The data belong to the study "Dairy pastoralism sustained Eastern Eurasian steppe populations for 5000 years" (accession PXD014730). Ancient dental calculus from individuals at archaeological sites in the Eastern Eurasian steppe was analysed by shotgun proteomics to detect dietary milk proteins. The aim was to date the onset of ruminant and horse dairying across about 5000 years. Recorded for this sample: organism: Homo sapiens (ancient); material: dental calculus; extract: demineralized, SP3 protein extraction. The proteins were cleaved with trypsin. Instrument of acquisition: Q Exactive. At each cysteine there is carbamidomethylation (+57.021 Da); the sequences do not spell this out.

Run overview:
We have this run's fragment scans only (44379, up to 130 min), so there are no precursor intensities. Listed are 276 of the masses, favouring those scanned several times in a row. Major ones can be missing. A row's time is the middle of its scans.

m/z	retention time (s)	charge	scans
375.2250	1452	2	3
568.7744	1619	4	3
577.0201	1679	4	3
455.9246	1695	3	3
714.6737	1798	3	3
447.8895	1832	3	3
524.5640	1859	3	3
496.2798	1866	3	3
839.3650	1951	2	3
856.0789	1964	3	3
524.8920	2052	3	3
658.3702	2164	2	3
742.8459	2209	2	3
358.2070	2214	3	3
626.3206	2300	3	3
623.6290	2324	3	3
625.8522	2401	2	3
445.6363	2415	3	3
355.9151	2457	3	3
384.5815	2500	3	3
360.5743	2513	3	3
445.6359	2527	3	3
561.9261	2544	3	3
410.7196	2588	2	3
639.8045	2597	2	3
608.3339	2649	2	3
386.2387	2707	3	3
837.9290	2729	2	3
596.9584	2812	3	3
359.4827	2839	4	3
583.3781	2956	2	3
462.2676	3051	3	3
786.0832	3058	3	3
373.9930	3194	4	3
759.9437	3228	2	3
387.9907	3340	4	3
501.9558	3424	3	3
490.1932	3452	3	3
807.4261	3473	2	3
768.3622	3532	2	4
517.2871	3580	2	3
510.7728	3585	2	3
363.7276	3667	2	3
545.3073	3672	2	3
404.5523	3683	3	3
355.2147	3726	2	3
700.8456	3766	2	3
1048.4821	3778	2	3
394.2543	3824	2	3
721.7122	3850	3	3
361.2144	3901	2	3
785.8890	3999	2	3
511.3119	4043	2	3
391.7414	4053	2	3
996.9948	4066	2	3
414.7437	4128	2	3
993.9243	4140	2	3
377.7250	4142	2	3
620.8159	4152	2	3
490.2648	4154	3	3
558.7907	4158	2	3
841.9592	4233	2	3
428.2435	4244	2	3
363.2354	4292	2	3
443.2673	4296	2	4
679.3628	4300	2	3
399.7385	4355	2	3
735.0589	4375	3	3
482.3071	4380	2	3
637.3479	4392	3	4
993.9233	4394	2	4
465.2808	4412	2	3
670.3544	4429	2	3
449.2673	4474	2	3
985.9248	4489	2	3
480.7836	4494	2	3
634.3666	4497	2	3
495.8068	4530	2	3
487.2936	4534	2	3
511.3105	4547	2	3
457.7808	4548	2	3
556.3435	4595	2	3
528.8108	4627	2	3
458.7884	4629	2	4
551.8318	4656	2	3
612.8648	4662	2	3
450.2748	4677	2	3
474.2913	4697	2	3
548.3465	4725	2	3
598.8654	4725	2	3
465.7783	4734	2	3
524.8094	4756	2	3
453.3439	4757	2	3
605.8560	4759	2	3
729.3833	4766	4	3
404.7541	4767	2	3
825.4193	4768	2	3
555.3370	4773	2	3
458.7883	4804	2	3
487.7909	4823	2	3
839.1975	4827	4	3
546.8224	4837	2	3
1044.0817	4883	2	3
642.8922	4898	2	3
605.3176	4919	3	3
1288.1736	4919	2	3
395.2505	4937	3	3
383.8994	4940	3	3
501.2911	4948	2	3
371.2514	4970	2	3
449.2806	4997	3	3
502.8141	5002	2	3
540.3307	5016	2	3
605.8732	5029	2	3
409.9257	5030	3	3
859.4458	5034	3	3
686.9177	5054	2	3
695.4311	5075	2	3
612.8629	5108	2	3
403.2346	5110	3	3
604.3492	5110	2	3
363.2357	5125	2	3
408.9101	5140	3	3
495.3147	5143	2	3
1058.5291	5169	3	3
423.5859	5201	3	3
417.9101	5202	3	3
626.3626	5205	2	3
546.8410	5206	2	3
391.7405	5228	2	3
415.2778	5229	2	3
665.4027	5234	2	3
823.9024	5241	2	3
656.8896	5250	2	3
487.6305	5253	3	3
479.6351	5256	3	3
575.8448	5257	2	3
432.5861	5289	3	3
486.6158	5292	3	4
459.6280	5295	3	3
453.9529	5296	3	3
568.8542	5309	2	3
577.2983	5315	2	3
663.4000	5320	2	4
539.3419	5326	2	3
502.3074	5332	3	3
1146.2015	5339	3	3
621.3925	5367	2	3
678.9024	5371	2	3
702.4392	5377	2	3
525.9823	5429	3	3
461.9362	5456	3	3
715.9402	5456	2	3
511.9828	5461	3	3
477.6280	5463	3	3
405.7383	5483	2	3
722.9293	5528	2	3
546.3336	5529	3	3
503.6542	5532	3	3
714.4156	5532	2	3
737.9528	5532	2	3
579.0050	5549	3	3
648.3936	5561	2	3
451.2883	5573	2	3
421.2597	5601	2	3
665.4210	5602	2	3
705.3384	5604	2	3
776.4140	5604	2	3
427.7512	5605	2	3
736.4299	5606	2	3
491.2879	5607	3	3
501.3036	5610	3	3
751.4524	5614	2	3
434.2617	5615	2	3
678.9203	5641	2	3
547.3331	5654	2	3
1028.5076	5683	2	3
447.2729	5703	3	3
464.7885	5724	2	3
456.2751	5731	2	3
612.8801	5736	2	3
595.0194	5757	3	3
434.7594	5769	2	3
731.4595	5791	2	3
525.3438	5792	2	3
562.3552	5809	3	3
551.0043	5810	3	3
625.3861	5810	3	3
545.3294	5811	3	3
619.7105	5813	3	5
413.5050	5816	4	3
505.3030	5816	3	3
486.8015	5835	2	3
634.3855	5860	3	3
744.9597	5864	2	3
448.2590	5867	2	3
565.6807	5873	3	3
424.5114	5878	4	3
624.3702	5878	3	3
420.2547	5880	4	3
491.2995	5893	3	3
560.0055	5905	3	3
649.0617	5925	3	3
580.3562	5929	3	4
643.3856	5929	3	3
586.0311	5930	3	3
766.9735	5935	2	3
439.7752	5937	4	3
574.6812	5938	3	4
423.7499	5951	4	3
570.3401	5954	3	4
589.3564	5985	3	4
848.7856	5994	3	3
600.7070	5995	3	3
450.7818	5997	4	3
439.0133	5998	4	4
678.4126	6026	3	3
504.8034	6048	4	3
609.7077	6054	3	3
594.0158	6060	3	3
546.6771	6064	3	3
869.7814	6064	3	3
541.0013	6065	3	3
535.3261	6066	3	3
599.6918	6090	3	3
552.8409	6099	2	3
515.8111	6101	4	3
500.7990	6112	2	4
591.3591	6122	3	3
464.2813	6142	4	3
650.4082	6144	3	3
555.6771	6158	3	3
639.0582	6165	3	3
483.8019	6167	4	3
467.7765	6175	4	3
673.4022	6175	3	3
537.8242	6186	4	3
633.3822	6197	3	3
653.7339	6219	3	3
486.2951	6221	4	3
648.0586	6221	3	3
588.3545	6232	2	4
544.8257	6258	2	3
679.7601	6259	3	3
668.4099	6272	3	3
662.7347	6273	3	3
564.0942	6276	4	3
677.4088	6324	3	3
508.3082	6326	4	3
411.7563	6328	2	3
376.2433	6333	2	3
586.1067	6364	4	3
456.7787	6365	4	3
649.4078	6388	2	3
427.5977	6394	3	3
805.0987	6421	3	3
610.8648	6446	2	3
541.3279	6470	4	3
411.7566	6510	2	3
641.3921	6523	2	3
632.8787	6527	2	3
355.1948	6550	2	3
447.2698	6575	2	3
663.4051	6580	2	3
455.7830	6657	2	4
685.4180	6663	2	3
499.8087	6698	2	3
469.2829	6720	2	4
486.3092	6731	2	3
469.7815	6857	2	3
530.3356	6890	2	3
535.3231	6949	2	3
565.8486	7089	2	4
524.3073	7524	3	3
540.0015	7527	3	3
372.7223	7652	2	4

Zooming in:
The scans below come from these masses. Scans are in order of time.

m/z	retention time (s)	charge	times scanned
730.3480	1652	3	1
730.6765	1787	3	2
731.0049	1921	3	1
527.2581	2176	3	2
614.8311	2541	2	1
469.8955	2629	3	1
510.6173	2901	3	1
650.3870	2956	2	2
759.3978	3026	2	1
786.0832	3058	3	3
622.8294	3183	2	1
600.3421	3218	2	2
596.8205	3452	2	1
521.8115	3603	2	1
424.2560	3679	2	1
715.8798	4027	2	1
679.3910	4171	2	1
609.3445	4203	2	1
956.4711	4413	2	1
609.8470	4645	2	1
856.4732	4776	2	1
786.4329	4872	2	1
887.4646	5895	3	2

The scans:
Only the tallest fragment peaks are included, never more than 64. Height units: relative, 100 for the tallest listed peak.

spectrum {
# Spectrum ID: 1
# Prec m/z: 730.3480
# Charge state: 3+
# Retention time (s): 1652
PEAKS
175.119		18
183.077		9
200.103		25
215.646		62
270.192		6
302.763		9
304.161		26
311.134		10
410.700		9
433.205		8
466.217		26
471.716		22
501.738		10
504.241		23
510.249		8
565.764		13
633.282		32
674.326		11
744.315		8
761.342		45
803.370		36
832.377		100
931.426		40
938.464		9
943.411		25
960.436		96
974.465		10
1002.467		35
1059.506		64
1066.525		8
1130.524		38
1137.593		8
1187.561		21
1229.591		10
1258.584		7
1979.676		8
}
Candidate: IREM[+15.9949]QEQAQVQAQEAEER
Probability correct: 99%
Other possibilities: none in contention
Fragment matches: [(175.119, "y1"), (304.161, "y2"), (433.205, "y3"), (504.241, "y4"), (633.282, "y5"), (761.342, "y6"), (832.377, "y7"), (960.436, "y8"), (1059.506, "y9"), (1187.561, "y10"), (270.192, "b2"), (674.326, "b5"), (803.370, "b6"), (931.426, "b7"), (466.217, "b7^2"), (1002.467, "b8"), (501.738, "b8^2"), (1130.524, "b9"), (565.764, "b9^2"), (1229.591, "b10"), (744.315, "y6-17"), (943.411, "y8-17"), (471.716, "y8-18^2"), (938.464, "b8-64"), (1066.525, "b9-64"), (974.465, "a8"), (200.103, "int QA")]

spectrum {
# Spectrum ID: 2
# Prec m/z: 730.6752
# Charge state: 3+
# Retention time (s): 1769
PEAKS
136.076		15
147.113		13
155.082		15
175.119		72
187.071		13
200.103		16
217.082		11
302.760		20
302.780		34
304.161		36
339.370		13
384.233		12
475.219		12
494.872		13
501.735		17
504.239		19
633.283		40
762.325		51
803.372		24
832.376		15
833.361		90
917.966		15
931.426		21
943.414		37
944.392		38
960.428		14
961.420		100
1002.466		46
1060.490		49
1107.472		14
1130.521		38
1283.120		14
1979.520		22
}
Compared with scan 1, the neutral mass is about 0.98 Da heavier. Recurring here: scan 1's b7, b8, b8^2, b9, y1, y2, y4 and y5. Shifted by that mass: that scan's y6 to 762.325, y7 to 833.361, y8 to 961.420, y9 to 1060.490.
Candidate: IREM[+15.9949]QEQAQVQAQ[+0.9840]EAEER
Probability correct: 99%
Other possibilities: none in contention
Fragment matches: [(175.119, "y1"), (304.161, "y2"), (504.239, "y4"), (633.283, "y5"), (762.325, "y6"), (833.361, "y7"), (961.420, "y8"), (1060.490, "y9"), (803.372, "b6"), (931.426, "b7"), (1002.466, "b8"), (501.735, "b8^2"), (1130.521, "b9"), (943.414, "y8-18"), (944.392, "y8-17"), (200.103, "int QA")]

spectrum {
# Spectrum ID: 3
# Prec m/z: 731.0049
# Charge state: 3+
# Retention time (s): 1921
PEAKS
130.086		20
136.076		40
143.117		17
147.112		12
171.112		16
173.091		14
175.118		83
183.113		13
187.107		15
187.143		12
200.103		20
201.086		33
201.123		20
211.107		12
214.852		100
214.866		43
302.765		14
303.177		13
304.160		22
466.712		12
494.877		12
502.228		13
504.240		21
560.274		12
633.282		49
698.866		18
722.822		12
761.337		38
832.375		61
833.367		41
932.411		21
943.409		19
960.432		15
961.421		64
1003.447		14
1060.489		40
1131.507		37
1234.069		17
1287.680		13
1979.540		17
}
Compared with scan 2, the neutral mass is about 0.99 Da heavier. Recurring here: scan 2's y1, y2, y4, y5, y8 and y9. Shifted by that mass, divided by the ion's charge: that scan's b7 to 932.411, b8 to 1003.447, b8^2 to 502.228, b9 to 1131.507.
Candidate: IREM[+15.9949]QEQ[+0.9840]AQVQ[+0.9840]AQEAEER
Probability correct: 50%
Other possibilities: IREM[+15.9949]Q[+0.9840]EQAQVQ[+0.9840]AQEAEER (prob. 45%)
Fragment matches (top candidate): [(175.118, "y1"), (304.160, "y2"), (504.240, "y4"), (633.282, "y5"), (761.337, "y6"), (832.375, "y7"), (961.421, "y8"), (1060.489, "y9"), (932.411, "b7"), (466.712, "b7^2"), (1003.447, "b8"), (502.228, "b8^2"), (1131.507, "b9"), (943.409, "y8-18"), (173.091, "int Q[+0.9840]A-28"), (200.103, "int AQ"), (201.086, "int Q[+0.9840]A")]

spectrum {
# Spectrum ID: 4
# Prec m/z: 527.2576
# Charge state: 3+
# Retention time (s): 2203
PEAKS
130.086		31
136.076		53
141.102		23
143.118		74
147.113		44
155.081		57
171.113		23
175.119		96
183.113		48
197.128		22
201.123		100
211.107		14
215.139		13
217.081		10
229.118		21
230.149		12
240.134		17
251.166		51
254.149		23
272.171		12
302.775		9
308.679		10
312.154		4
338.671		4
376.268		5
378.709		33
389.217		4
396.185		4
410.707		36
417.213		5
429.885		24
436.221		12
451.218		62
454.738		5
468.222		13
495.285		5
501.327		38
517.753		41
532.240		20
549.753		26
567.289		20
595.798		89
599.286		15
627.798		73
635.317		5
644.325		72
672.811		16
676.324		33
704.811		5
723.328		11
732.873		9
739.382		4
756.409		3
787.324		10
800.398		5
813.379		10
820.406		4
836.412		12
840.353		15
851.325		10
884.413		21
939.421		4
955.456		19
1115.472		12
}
Candidate: EVPGVYDM[+15.9949]GN[+0.9840]AVRR
Probability correct: 99%
Other possibilities: none in contention
Fragment matches: [(175.119, "y1"), (501.327, "y4"), (251.166, "y4^2"), (308.679, "y5^2"), (820.406, "y7"), (410.707, "y7^2"), (468.222, "y8^2"), (549.753, "y9^2"), (599.286, "y10^2"), (627.798, "y11^2"), (676.324, "y12^2"), (451.218, "y12^3"), (229.118, "b2"), (756.409, "y7-64"), (378.709, "y7-64^2"), (436.221, "y8-64^2"), (517.753, "y9-64^2"), (567.289, "y10-64^2"), (595.798, "y11-64^2"), (644.325, "y12-64^2"), (211.107, "b2-18"), (201.123, "a2"), (254.149, "int VPG"), (417.213, "int PGVY"), (532.240, "int PGVYD"), (136.076, "immonium Y")]

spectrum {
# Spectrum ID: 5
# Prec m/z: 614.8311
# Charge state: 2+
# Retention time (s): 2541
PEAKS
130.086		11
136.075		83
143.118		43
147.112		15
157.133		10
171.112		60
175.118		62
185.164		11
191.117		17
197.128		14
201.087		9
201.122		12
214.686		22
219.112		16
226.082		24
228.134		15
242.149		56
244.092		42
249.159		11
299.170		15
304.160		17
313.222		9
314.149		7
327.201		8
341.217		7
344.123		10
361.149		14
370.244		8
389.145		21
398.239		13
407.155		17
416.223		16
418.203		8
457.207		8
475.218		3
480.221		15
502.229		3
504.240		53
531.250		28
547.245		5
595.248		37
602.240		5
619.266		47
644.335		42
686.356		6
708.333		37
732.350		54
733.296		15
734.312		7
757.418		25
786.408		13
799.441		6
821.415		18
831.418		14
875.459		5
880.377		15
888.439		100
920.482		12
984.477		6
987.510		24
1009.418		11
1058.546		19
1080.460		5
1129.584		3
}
Candidate: VAAVGVIDAEER
Probability correct: 99%
Other possibilities: none in contention
Fragment matches: [(175.118, "y1"), (304.160, "y2"), (504.240, "y4"), (619.266, "y5"), (732.350, "y6"), (831.418, "y7"), (888.439, "y8"), (987.510, "y9"), (1058.546, "y10"), (1129.584, "y11"), (171.112, "b2"), (242.149, "b3"), (341.217, "b4"), (398.239, "b5"), (602.240, "y5-17"), (143.118, "a2"), (313.222, "a4"), (370.244, "a5"), (201.087, "int AE"), (228.134, "int AVG"), (299.170, "int AAVG"), (327.201, "int AVGV")]

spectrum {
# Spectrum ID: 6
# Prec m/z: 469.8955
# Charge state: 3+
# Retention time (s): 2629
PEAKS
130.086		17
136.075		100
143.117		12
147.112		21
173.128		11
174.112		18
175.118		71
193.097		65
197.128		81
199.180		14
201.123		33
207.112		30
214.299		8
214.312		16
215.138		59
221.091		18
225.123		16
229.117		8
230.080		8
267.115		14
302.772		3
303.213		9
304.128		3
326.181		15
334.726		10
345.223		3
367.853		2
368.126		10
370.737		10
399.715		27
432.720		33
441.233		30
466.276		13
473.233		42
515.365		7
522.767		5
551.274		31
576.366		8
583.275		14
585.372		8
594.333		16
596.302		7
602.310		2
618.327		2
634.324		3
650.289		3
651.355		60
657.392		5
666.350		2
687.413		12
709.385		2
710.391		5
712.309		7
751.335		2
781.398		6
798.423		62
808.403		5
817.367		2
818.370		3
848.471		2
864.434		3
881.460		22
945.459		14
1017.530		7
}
Candidate: EIGYM[+15.9949]FGQYKR
Probability correct: 99%
Other possibilities: none in contention
Fragment matches: [(175.118, "y1"), (303.213, "y2"), (466.276, "y3"), (594.333, "y4"), (651.355, "y5"), (326.181, "y5^2"), (798.423, "y6"), (399.715, "y6^2"), (945.459, "y7"), (473.233, "y7^2"), (583.275, "y9^2"), (634.324, "y5-17"), (781.398, "y6-17"), (881.460, "y7-64"), (441.233, "y7-64^2"), (551.274, "y9-64^2"), (225.123, "b2-18"), (215.138, "a2"), (193.097, "int GY-28"), (221.091, "int GY"), (368.126, "int GYM[+15.9949]"), (136.075, "immonium Y")]

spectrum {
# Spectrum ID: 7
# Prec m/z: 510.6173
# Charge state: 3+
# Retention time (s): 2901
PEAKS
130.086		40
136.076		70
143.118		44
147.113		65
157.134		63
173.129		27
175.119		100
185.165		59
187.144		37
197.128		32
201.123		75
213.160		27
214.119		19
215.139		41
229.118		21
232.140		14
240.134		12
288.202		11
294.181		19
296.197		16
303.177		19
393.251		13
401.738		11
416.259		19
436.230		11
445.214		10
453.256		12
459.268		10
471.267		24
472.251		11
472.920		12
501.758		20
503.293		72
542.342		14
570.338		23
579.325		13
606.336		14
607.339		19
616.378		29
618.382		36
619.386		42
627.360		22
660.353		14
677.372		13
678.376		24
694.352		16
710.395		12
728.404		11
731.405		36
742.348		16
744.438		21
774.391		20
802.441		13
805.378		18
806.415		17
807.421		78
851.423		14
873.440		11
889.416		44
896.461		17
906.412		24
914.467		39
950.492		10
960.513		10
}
Candidate: RAGVSVGTADISLAGR
Probability correct: 99%
Other possibilities: none in contention
Fragment matches: [(175.119, "y1"), (232.140, "y2"), (303.177, "y3"), (416.259, "y4"), (503.293, "y5"), (616.378, "y6"), (731.405, "y7"), (802.441, "y8"), (960.513, "y10"), (471.267, "b5"), (570.338, "b6"), (627.360, "b7"), (728.404, "b8"), (914.467, "b10"), (472.251, "y10-17^2"), (453.256, "b5-18"), (710.395, "b8-18"), (896.461, "b10-18"), (542.342, "a6")]

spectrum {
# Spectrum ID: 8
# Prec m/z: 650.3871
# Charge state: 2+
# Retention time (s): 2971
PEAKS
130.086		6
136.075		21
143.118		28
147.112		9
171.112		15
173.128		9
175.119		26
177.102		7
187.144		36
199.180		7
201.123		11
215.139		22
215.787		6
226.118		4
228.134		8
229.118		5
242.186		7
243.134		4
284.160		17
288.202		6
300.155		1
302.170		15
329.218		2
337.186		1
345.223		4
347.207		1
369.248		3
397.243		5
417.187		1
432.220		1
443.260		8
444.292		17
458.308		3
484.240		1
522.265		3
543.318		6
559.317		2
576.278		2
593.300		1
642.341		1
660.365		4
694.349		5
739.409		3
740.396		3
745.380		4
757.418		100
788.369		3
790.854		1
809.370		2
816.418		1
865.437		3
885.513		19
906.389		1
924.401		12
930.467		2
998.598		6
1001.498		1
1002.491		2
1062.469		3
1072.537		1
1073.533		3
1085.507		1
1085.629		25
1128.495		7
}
Candidate: TISLKPTDGLVR
Probability correct: 99%
Other possibilities: none in contention
Fragment matches: [(175.119, "y1"), (444.292, "y4"), (559.317, "y5"), (660.365, "y6"), (757.418, "y7"), (885.513, "y8"), (443.260, "y8^2"), (998.598, "y9"), (1085.629, "y10"), (543.318, "y10^2"), (215.139, "b2"), (302.170, "b3"), (739.409, "y7-18"), (740.396, "y7-17"), (284.160, "b3-18"), (397.243, "b4-18"), (187.144, "a2"), (143.118, "int GL-28"), (171.112, "int GL"), (173.128, "int IS-28"), (201.123, "int IS"), (242.186, "int LK"), (329.218, "int SLK"), (484.240, "int PTDGL")]

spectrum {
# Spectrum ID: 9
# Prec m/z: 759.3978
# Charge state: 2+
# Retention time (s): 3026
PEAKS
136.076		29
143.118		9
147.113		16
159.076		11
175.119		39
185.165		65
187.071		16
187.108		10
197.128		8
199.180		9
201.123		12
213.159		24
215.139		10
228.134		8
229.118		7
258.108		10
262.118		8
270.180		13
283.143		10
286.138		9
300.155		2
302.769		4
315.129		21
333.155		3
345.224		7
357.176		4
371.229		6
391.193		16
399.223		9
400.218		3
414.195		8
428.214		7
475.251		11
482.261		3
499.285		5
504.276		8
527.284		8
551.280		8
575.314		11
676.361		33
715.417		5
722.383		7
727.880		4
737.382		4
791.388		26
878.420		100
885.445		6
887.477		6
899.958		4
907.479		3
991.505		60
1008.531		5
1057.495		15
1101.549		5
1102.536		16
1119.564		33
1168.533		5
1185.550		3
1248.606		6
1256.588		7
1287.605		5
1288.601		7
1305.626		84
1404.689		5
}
Candidate: IVGEQLSDTALSER
Probability correct: 99%
Other possibilities: none in contention
Fragment matches: [(175.119, "y1"), (391.193, "y3"), (504.276, "y4"), (575.314, "y5"), (676.361, "y6"), (791.388, "y7"), (878.420, "y8"), (991.505, "y9"), (1119.564, "y10"), (1248.606, "y11"), (1305.626, "y12"), (1404.689, "y13"), (213.159, "b2"), (270.180, "b3"), (399.223, "b4"), (527.284, "b5"), (1101.549, "y10-18"), (1102.536, "y10-17"), (551.280, "y10-18^2"), (1287.605, "y12-18"), (1288.601, "y12-17"), (185.165, "a2"), (371.229, "a4"), (499.285, "a5"), (159.076, "int GE-28"), (187.071, "int GE"), (201.123, "int LS"), (258.108, "int EQ"), (286.138, "int VGE"), (315.129, "int GEQ"), (414.195, "int VGEQ"), (428.214, "int GEQL")]

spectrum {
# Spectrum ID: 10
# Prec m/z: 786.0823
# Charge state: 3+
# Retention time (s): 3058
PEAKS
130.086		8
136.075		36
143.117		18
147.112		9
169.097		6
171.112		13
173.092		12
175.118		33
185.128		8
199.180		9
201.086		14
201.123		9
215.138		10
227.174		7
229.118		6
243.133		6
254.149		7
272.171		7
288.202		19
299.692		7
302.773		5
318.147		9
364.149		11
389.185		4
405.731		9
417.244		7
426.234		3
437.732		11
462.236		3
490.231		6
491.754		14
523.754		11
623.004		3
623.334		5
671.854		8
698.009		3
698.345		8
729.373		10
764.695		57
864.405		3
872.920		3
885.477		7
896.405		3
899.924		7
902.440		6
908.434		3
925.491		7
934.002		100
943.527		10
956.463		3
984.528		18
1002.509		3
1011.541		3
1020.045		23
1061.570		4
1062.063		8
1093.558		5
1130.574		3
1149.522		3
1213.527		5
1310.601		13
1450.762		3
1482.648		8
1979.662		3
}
Candidate: GLM[+15.9949]ATPAKLN[+0.9840]RQN[+0.9840]QIAVDEIR
Probability correct: 60%
Other possibilities: GLM[+15.9949]ATPAKLN[+0.9840]RQ[+0.9840]NQIAVDEIR (prob. 30%); GLM[+15.9949]ATPAKLN[+0.9840]RQNQ[+0.9840]IAVDEIR (prob. 5%)
Fragment matches (top candidate): [(175.118, "y1"), (288.202, "y2"), (417.244, "y3"), (671.854, "y11^2"), (729.373, "y12^2"), (885.477, "y15^2"), (934.002, "y16^2"), (984.528, "y17^2"), (1020.045, "y18^2"), (1093.558, "y19^2"), (171.112, "b2"), (318.147, "b3"), (389.185, "b4"), (490.231, "b5"), (925.491, "y16-17^2"), (1061.570, "y19-64^2"), (254.149, "b3-64"), (426.234, "b5-64"), (143.117, "a2"), (462.236, "a5"), (169.097, "int PA"), (173.092, "int AT"), (185.128, "int IA"), (201.123, "int LN[+0.9840]-28"), (215.138, "int EI-28"), (229.118, "int LN[+0.9840]"), (243.133, "int EI"), (1062.063, "y19-64^2 M+1")]

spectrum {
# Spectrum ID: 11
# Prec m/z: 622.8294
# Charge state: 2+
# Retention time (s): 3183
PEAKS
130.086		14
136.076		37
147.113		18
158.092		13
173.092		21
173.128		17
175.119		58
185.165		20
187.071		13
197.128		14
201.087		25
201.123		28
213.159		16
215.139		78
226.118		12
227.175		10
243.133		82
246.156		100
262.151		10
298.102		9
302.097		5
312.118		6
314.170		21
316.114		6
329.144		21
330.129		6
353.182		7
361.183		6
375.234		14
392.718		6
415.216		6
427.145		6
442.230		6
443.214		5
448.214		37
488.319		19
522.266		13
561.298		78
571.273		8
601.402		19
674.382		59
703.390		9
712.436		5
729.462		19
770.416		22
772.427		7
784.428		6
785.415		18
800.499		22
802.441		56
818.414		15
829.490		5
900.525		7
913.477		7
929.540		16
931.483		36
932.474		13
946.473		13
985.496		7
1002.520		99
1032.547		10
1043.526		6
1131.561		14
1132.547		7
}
Candidate: LEAEQIISDAR
Probability correct: 99%
Other possibilities: none in contention
Fragment matches: [(175.119, "y1"), (246.156, "y2"), (361.183, "y3"), (448.214, "y4"), (561.298, "y5"), (674.382, "y6"), (802.441, "y7"), (931.483, "y8"), (1002.520, "y9"), (1131.561, "y10"), (243.133, "b2"), (314.170, "b3"), (443.214, "b4"), (571.273, "b5"), (158.092, "y1-17"), (784.428, "y7-18"), (785.415, "y7-17"), (392.718, "y7-18^2"), (913.477, "y8-18"), (985.496, "y9-17"), (215.139, "a2"), (415.216, "a4"), (173.092, "int EA-28"), (173.128, "int IS-28"), (187.071, "int DA"), (201.087, "int EA"), (201.123, "int IS"), (227.175, "int II"), (312.118, "int EAE-18"), (329.144, "int AEQ"), (330.129, "int EAE"), (442.230, "int AEQI")]

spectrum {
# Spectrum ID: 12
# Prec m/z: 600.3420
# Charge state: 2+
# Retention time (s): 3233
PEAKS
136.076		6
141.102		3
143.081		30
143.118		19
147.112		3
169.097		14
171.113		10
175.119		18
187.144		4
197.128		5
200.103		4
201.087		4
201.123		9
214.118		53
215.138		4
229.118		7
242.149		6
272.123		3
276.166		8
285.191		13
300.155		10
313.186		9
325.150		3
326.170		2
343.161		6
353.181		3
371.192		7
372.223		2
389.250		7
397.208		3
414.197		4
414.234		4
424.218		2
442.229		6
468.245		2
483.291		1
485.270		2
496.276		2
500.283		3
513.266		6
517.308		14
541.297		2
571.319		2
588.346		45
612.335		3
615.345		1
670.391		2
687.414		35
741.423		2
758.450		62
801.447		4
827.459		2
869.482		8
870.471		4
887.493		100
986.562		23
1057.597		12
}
Candidate: AAAVEAVAQLTR
Probability correct: 99%
Other possibilities: none in contention
Fragment matches: [(175.119, "y1"), (276.166, "y2"), (389.250, "y3"), (517.308, "y4"), (588.346, "y5"), (687.414, "y6"), (758.450, "y7"), (887.493, "y8"), (986.562, "y9"), (1057.597, "y10"), (143.081, "b2"), (214.118, "b3"), (313.186, "b4"), (442.229, "b5"), (513.266, "b6"), (612.335, "b7"), (372.223, "y3-17"), (500.283, "y4-17"), (571.319, "y5-17"), (670.391, "y6-17"), (741.423, "y7-17"), (869.482, "y8-18"), (870.471, "y8-17"), (485.270, "y9-17^2"), (424.218, "b5-18"), (285.191, "a4"), (414.234, "a5"), (143.118, "int AV-28"), (171.113, "int AV"), (187.144, "int LT-28"), (197.128, "int LT-18"), (200.103, "int AQ"), (201.087, "int EA"), (201.123, "int VE-28"), (215.138, "int LT"), (229.118, "int VE"), (242.149, "int QL"), (300.155, "int AVE"), (371.192, "int AAVE")]

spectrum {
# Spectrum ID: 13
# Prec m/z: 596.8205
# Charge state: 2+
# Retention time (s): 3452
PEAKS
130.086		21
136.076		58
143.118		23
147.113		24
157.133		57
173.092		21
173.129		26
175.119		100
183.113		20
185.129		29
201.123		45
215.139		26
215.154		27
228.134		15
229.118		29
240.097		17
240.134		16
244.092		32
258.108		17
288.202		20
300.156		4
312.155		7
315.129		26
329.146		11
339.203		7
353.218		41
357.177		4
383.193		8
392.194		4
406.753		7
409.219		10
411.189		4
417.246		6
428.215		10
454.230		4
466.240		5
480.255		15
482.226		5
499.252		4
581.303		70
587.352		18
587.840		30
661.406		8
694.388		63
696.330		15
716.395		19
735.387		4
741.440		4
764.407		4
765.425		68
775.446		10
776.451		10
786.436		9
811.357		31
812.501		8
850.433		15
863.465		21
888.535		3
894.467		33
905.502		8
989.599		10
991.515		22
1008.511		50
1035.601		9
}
Candidate: ALNEAITAFSR
Probability correct: 99%
Other possibilities: none in contention
Fragment matches: [(175.119, "y1"), (409.219, "y3"), (480.255, "y4"), (581.303, "y5"), (694.388, "y6"), (765.425, "y7"), (894.467, "y8"), (1008.511, "y9"), (185.129, "b2"), (428.215, "b4"), (499.252, "b5"), (392.194, "y3-17"), (411.189, "b4-17"), (482.226, "b5-17"), (157.133, "a2"), (315.129, "int NEA"), (357.177, "int LNE")]

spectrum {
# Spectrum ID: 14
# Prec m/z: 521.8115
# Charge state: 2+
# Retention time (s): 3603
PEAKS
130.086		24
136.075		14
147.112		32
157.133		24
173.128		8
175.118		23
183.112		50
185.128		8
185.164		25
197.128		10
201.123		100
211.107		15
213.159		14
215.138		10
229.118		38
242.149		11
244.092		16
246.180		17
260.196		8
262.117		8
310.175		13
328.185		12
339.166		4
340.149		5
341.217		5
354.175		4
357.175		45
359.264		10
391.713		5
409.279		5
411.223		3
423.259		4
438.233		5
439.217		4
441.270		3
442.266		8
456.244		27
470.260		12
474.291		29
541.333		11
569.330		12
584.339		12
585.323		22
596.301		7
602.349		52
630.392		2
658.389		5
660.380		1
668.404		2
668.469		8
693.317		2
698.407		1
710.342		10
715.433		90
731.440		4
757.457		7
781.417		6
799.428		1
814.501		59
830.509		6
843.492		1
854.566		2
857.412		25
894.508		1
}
Candidate: EVVLQDIVK
Probability correct: 99%
Other possibilities: none in contention
Fragment matches: [(147.112, "y1"), (246.180, "y2"), (359.264, "y3"), (474.291, "y4"), (602.349, "y5"), (715.433, "y6"), (814.501, "y7"), (229.118, "b2"), (328.185, "b3"), (441.270, "b4"), (569.330, "b5"), (130.086, "y1-17"), (584.339, "y5-18"), (585.323, "y5-17"), (698.407, "y6-17"), (211.107, "b2-18"), (310.175, "b3-18"), (423.259, "b4-18"), (201.123, "a2"), (541.333, "a5"), (185.164, "int VL-28"), (213.159, "int VL"), (242.149, "int LQ"), (244.092, "int QD"), (341.217, "int VLQ"), (357.175, "int LQD"), (456.244, "int VLQD"), (470.260, "int LQDI")]

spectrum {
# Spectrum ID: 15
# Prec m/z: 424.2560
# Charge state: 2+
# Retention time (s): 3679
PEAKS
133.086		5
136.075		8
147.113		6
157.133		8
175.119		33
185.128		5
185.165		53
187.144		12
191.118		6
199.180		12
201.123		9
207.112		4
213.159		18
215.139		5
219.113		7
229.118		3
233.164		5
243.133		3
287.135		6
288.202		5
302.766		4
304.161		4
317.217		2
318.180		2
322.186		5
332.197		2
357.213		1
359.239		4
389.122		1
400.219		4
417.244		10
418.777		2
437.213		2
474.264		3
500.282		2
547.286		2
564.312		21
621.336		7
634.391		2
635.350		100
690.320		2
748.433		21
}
Candidate: VLAFLER
Probability correct: 50%
Other possibilities: VIAFLER (prob. 50%)
Fragment matches (top candidate): [(175.119, "y1"), (304.161, "y2"), (417.244, "y3"), (564.312, "y4"), (635.350, "y5"), (318.180, "y5^2"), (748.433, "y6"), (213.159, "b2"), (287.135, "y2-17"), (400.219, "y3-17"), (547.286, "y4-17"), (185.165, "a2"), (157.133, "int LA-28"), (185.128, "int LA"), (191.118, "int AF-28"), (215.139, "int LE-28"), (219.113, "int AF"), (243.133, "int LE"), (332.197, "int LAF")]

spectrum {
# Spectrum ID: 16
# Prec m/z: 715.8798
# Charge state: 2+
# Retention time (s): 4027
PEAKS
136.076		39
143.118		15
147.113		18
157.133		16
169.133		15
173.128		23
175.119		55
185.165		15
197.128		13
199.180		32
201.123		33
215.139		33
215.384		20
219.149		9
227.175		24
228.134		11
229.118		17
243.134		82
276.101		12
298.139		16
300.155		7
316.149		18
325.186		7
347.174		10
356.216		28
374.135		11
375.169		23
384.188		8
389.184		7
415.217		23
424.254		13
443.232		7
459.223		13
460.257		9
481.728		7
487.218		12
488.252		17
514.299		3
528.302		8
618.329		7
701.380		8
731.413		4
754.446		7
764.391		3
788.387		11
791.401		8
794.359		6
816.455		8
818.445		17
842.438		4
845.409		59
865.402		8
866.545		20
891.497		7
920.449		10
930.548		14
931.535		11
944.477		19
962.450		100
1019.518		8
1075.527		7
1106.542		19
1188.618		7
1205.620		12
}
Candidate: LEIIPASQFCPR
Probability correct: 85%
Other possibilities: none in contention
Fragment matches: [(175.119, "y1"), (794.359, "y6"), (865.402, "y7"), (962.450, "y8"), (481.728, "y8^2"), (1075.527, "y9"), (1188.618, "y10"), (243.134, "b2"), (356.216, "b3"), (215.139, "a2"), (384.188, "int PASQ")]

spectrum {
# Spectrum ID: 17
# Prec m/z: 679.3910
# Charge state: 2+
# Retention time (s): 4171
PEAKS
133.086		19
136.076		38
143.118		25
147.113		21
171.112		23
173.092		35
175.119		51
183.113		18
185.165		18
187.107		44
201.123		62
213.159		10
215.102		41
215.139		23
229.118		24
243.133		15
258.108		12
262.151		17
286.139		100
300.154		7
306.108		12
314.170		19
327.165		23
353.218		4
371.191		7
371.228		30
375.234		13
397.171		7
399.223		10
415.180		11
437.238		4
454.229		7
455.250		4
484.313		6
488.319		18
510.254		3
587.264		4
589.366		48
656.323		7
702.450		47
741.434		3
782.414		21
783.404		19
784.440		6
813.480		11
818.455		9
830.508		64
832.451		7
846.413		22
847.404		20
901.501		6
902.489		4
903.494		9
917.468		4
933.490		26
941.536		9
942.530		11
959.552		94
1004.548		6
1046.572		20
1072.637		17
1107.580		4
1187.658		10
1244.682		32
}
Candidate: IGDIEQLTIISR
Probability correct: 99%
Other possibilities: none in contention
Fragment matches: [(175.119, "y1"), (262.151, "y2"), (375.234, "y3"), (488.319, "y4"), (589.366, "y5"), (702.450, "y6"), (830.508, "y7"), (959.552, "y8"), (1072.637, "y9"), (1187.658, "y10"), (1244.682, "y11"), (171.112, "b2"), (286.139, "b3"), (399.223, "b4"), (656.323, "b6"), (813.480, "y7-17"), (941.536, "y8-18"), (942.530, "y8-17"), (510.254, "b5-18"), (143.118, "a2"), (371.228, "a4"), (183.113, "int IS-18"), (201.123, "int IS"), (215.139, "int LT"), (229.118, "int DI"), (243.133, "int IE"), (258.108, "int EQ"), (371.191, "int IEQ"), (415.180, "int GDIE")]

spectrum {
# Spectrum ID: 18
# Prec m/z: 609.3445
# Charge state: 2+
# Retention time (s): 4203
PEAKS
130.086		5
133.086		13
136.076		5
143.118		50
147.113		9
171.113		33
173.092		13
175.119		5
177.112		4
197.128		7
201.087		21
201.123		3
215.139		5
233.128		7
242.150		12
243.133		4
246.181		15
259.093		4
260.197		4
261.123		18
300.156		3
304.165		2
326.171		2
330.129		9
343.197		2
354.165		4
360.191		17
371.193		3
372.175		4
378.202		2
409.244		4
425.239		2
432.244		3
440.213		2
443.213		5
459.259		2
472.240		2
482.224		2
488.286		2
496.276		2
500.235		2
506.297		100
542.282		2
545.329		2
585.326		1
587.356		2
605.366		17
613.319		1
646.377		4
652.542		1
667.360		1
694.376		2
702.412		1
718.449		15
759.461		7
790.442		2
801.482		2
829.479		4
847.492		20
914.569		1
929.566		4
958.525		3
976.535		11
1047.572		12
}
Candidate: no reliable match

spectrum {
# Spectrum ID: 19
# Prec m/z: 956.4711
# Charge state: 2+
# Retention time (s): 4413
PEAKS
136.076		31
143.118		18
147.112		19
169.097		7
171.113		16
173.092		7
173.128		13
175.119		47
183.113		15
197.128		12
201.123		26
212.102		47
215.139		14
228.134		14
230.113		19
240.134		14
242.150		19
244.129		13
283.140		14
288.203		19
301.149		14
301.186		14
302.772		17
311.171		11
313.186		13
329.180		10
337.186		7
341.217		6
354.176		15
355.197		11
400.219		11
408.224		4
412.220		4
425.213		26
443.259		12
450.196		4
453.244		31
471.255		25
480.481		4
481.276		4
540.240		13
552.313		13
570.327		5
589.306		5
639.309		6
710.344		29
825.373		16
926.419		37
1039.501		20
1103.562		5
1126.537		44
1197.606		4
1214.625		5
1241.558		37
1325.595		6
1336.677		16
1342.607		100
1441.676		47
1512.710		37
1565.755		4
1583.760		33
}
Candidate: unassigned

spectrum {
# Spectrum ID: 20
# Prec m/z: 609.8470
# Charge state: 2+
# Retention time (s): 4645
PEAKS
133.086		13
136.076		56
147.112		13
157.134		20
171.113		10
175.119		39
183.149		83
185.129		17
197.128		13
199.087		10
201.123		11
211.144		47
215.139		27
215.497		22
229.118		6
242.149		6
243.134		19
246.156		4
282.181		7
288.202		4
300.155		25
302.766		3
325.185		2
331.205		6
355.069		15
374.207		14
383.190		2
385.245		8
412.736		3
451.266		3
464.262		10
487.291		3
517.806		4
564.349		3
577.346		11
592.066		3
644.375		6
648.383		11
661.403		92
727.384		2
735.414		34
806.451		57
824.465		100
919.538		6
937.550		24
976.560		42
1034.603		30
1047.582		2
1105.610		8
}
Candidate: LEGLASALAFAR
Probability correct: 99%
Other possibilities: none in contention
Fragment matches: [(175.119, "y1"), (246.156, "y2"), (464.262, "y4"), (577.346, "y5"), (648.383, "y6"), (735.414, "y7"), (806.451, "y8"), (919.538, "y9"), (976.560, "y10"), (243.134, "b2"), (300.155, "b3"), (451.266, "y9-18^2"), (215.139, "a2"), (242.149, "int GLA")]

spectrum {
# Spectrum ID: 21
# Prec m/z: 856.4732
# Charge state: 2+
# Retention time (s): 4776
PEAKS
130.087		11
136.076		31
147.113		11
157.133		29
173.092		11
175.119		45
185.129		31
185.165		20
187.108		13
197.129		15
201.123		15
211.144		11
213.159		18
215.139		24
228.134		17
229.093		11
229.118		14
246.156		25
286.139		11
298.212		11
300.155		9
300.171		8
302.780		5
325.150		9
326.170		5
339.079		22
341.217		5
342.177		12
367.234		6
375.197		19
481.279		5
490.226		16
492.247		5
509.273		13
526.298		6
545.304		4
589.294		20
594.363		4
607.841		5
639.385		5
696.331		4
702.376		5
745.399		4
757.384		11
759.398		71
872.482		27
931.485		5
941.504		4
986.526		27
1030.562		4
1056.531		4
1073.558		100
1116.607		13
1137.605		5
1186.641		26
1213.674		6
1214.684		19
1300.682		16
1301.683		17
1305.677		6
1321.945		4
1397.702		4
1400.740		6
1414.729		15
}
Candidate: ALLNNLSNLGLVDEAR
Probability correct: 99%
Other possibilities: none in contention
Fragment matches: [(175.119, "y1"), (246.156, "y2"), (375.197, "y3"), (490.226, "y4"), (589.294, "y5"), (702.376, "y6"), (759.398, "y7"), (872.482, "y8"), (986.526, "y9"), (1073.558, "y10"), (1186.641, "y11"), (1300.682, "y12"), (1414.729, "y13"), (185.129, "b2"), (298.212, "b3"), (526.298, "b5"), (639.385, "b6"), (1056.531, "y10-17"), (1397.702, "y13-17"), (509.273, "b5-17"), (157.133, "a2"), (185.165, "int LV-28"), (201.123, "int LS"), (213.159, "int LV"), (228.134, "int LN"), (229.093, "int NN"), (341.217, "int LLN"), (342.177, "int LNN"), (1301.683, "y12 M+1")]

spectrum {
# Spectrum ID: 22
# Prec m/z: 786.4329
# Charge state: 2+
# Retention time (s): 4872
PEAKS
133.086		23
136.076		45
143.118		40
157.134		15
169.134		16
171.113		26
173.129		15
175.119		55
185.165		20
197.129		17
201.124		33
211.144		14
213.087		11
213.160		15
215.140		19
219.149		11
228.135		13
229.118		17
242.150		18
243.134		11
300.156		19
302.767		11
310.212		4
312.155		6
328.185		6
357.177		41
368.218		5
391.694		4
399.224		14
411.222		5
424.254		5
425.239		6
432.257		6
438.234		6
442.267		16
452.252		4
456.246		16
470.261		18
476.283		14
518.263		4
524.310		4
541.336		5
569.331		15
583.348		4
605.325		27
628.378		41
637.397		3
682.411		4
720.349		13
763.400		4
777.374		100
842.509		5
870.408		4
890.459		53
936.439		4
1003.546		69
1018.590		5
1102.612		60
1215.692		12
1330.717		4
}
Candidate: GIADLVLLGDETTVR
Probability correct: 99%
Other possibilities: none in contention
Fragment matches: [(175.119, "y1"), (476.283, "y4"), (605.325, "y5"), (720.349, "y6"), (777.374, "y7"), (890.459, "y8"), (1003.546, "y9"), (1102.612, "y10"), (1215.692, "y11"), (1330.717, "y12"), (171.113, "b2"), (242.150, "b3"), (357.177, "b4"), (470.261, "b5"), (569.331, "b6"), (682.411, "b7"), (452.252, "b5-18"), (143.118, "a2"), (442.267, "a5"), (541.336, "a6"), (173.129, "int TV-28"), (185.165, "int LV-28"), (201.124, "int TV"), (213.160, "int LV"), (229.118, "int DL"), (300.156, "int IAD"), (328.185, "int DLV"), (399.224, "int ADLV")]

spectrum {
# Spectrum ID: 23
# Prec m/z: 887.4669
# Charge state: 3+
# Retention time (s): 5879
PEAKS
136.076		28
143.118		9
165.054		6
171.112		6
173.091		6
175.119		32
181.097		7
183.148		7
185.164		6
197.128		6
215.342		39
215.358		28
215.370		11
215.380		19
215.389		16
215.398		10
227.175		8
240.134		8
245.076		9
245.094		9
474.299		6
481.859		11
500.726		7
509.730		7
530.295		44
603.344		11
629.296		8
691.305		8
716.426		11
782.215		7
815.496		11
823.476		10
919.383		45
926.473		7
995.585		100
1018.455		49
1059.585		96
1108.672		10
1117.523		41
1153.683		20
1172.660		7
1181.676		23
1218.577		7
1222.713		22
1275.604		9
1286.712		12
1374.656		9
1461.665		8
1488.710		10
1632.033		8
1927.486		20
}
Candidate: FAAGRDDADVVTGVNLPM[+15.9949]VIEVLSR
Probability correct: 99%
Other possibilities: none in contention
Fragment matches: [(175.119, "y1"), (474.299, "y4"), (603.344, "y5"), (716.426, "y6"), (815.496, "y7"), (1059.585, "y9"), (530.295, "y9^2"), (1172.660, "y10"), (1286.712, "y11"), (919.383, "b9"), (1018.455, "b10"), (509.730, "b10^2"), (1117.523, "b11"), (1218.577, "b12"), (1275.604, "b13"), (1374.656, "b14"), (1488.710, "b15"), (995.585, "y9-64"), (1108.672, "y10-64"), (1222.713, "y11-64"), (500.726, "b10-18^2"), (629.296, "b13-18^2"), (245.094, "int PM[+15.9949]")]

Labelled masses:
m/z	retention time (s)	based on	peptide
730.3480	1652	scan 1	IREM[+15.9949]QEQAQVQAQEAEER
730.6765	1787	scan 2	IREM[+15.9949]QEQAQVQAQ[+0.9840]EAEER
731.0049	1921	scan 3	IREM[+15.9949]QEQ[+0.9840]AQVQ[+0.9840]AQEAEER (site uncertain)
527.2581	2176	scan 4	EVPGVYDM[+15.9949]GN[+0.9840]AVRR
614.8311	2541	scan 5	VAAVGVIDAEER
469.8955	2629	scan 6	EIGYM[+15.9949]FGQYKR
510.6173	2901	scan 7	RAGVSVGTADISLAGR
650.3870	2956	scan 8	TISLKPTDGLVR
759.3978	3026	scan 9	IVGEQLSDTALSER
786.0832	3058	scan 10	GLM[+15.9949]ATPAKLN[+0.9840]RQN[+0.9840]QIAVDEIR (site uncertain)
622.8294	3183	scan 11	LEAEQIISDAR
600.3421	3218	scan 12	AAAVEAVAQLTR
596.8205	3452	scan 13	ALNEAITAFSR
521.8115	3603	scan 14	EVVLQDIVK
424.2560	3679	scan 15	VLAFLER (I or L uncertain)
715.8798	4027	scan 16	LEIIPASQFCPR
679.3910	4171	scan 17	IGDIEQLTIISR
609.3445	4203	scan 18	unassigned
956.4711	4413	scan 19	unassigned
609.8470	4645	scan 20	LEGLASALAFAR
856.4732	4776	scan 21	ALLNNLSNLGLVDEAR
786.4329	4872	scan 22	GIADLVLLGDETTVR
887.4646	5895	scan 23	FAAGRDDADVVTGVNLPM[+15.9949]VIEVLSR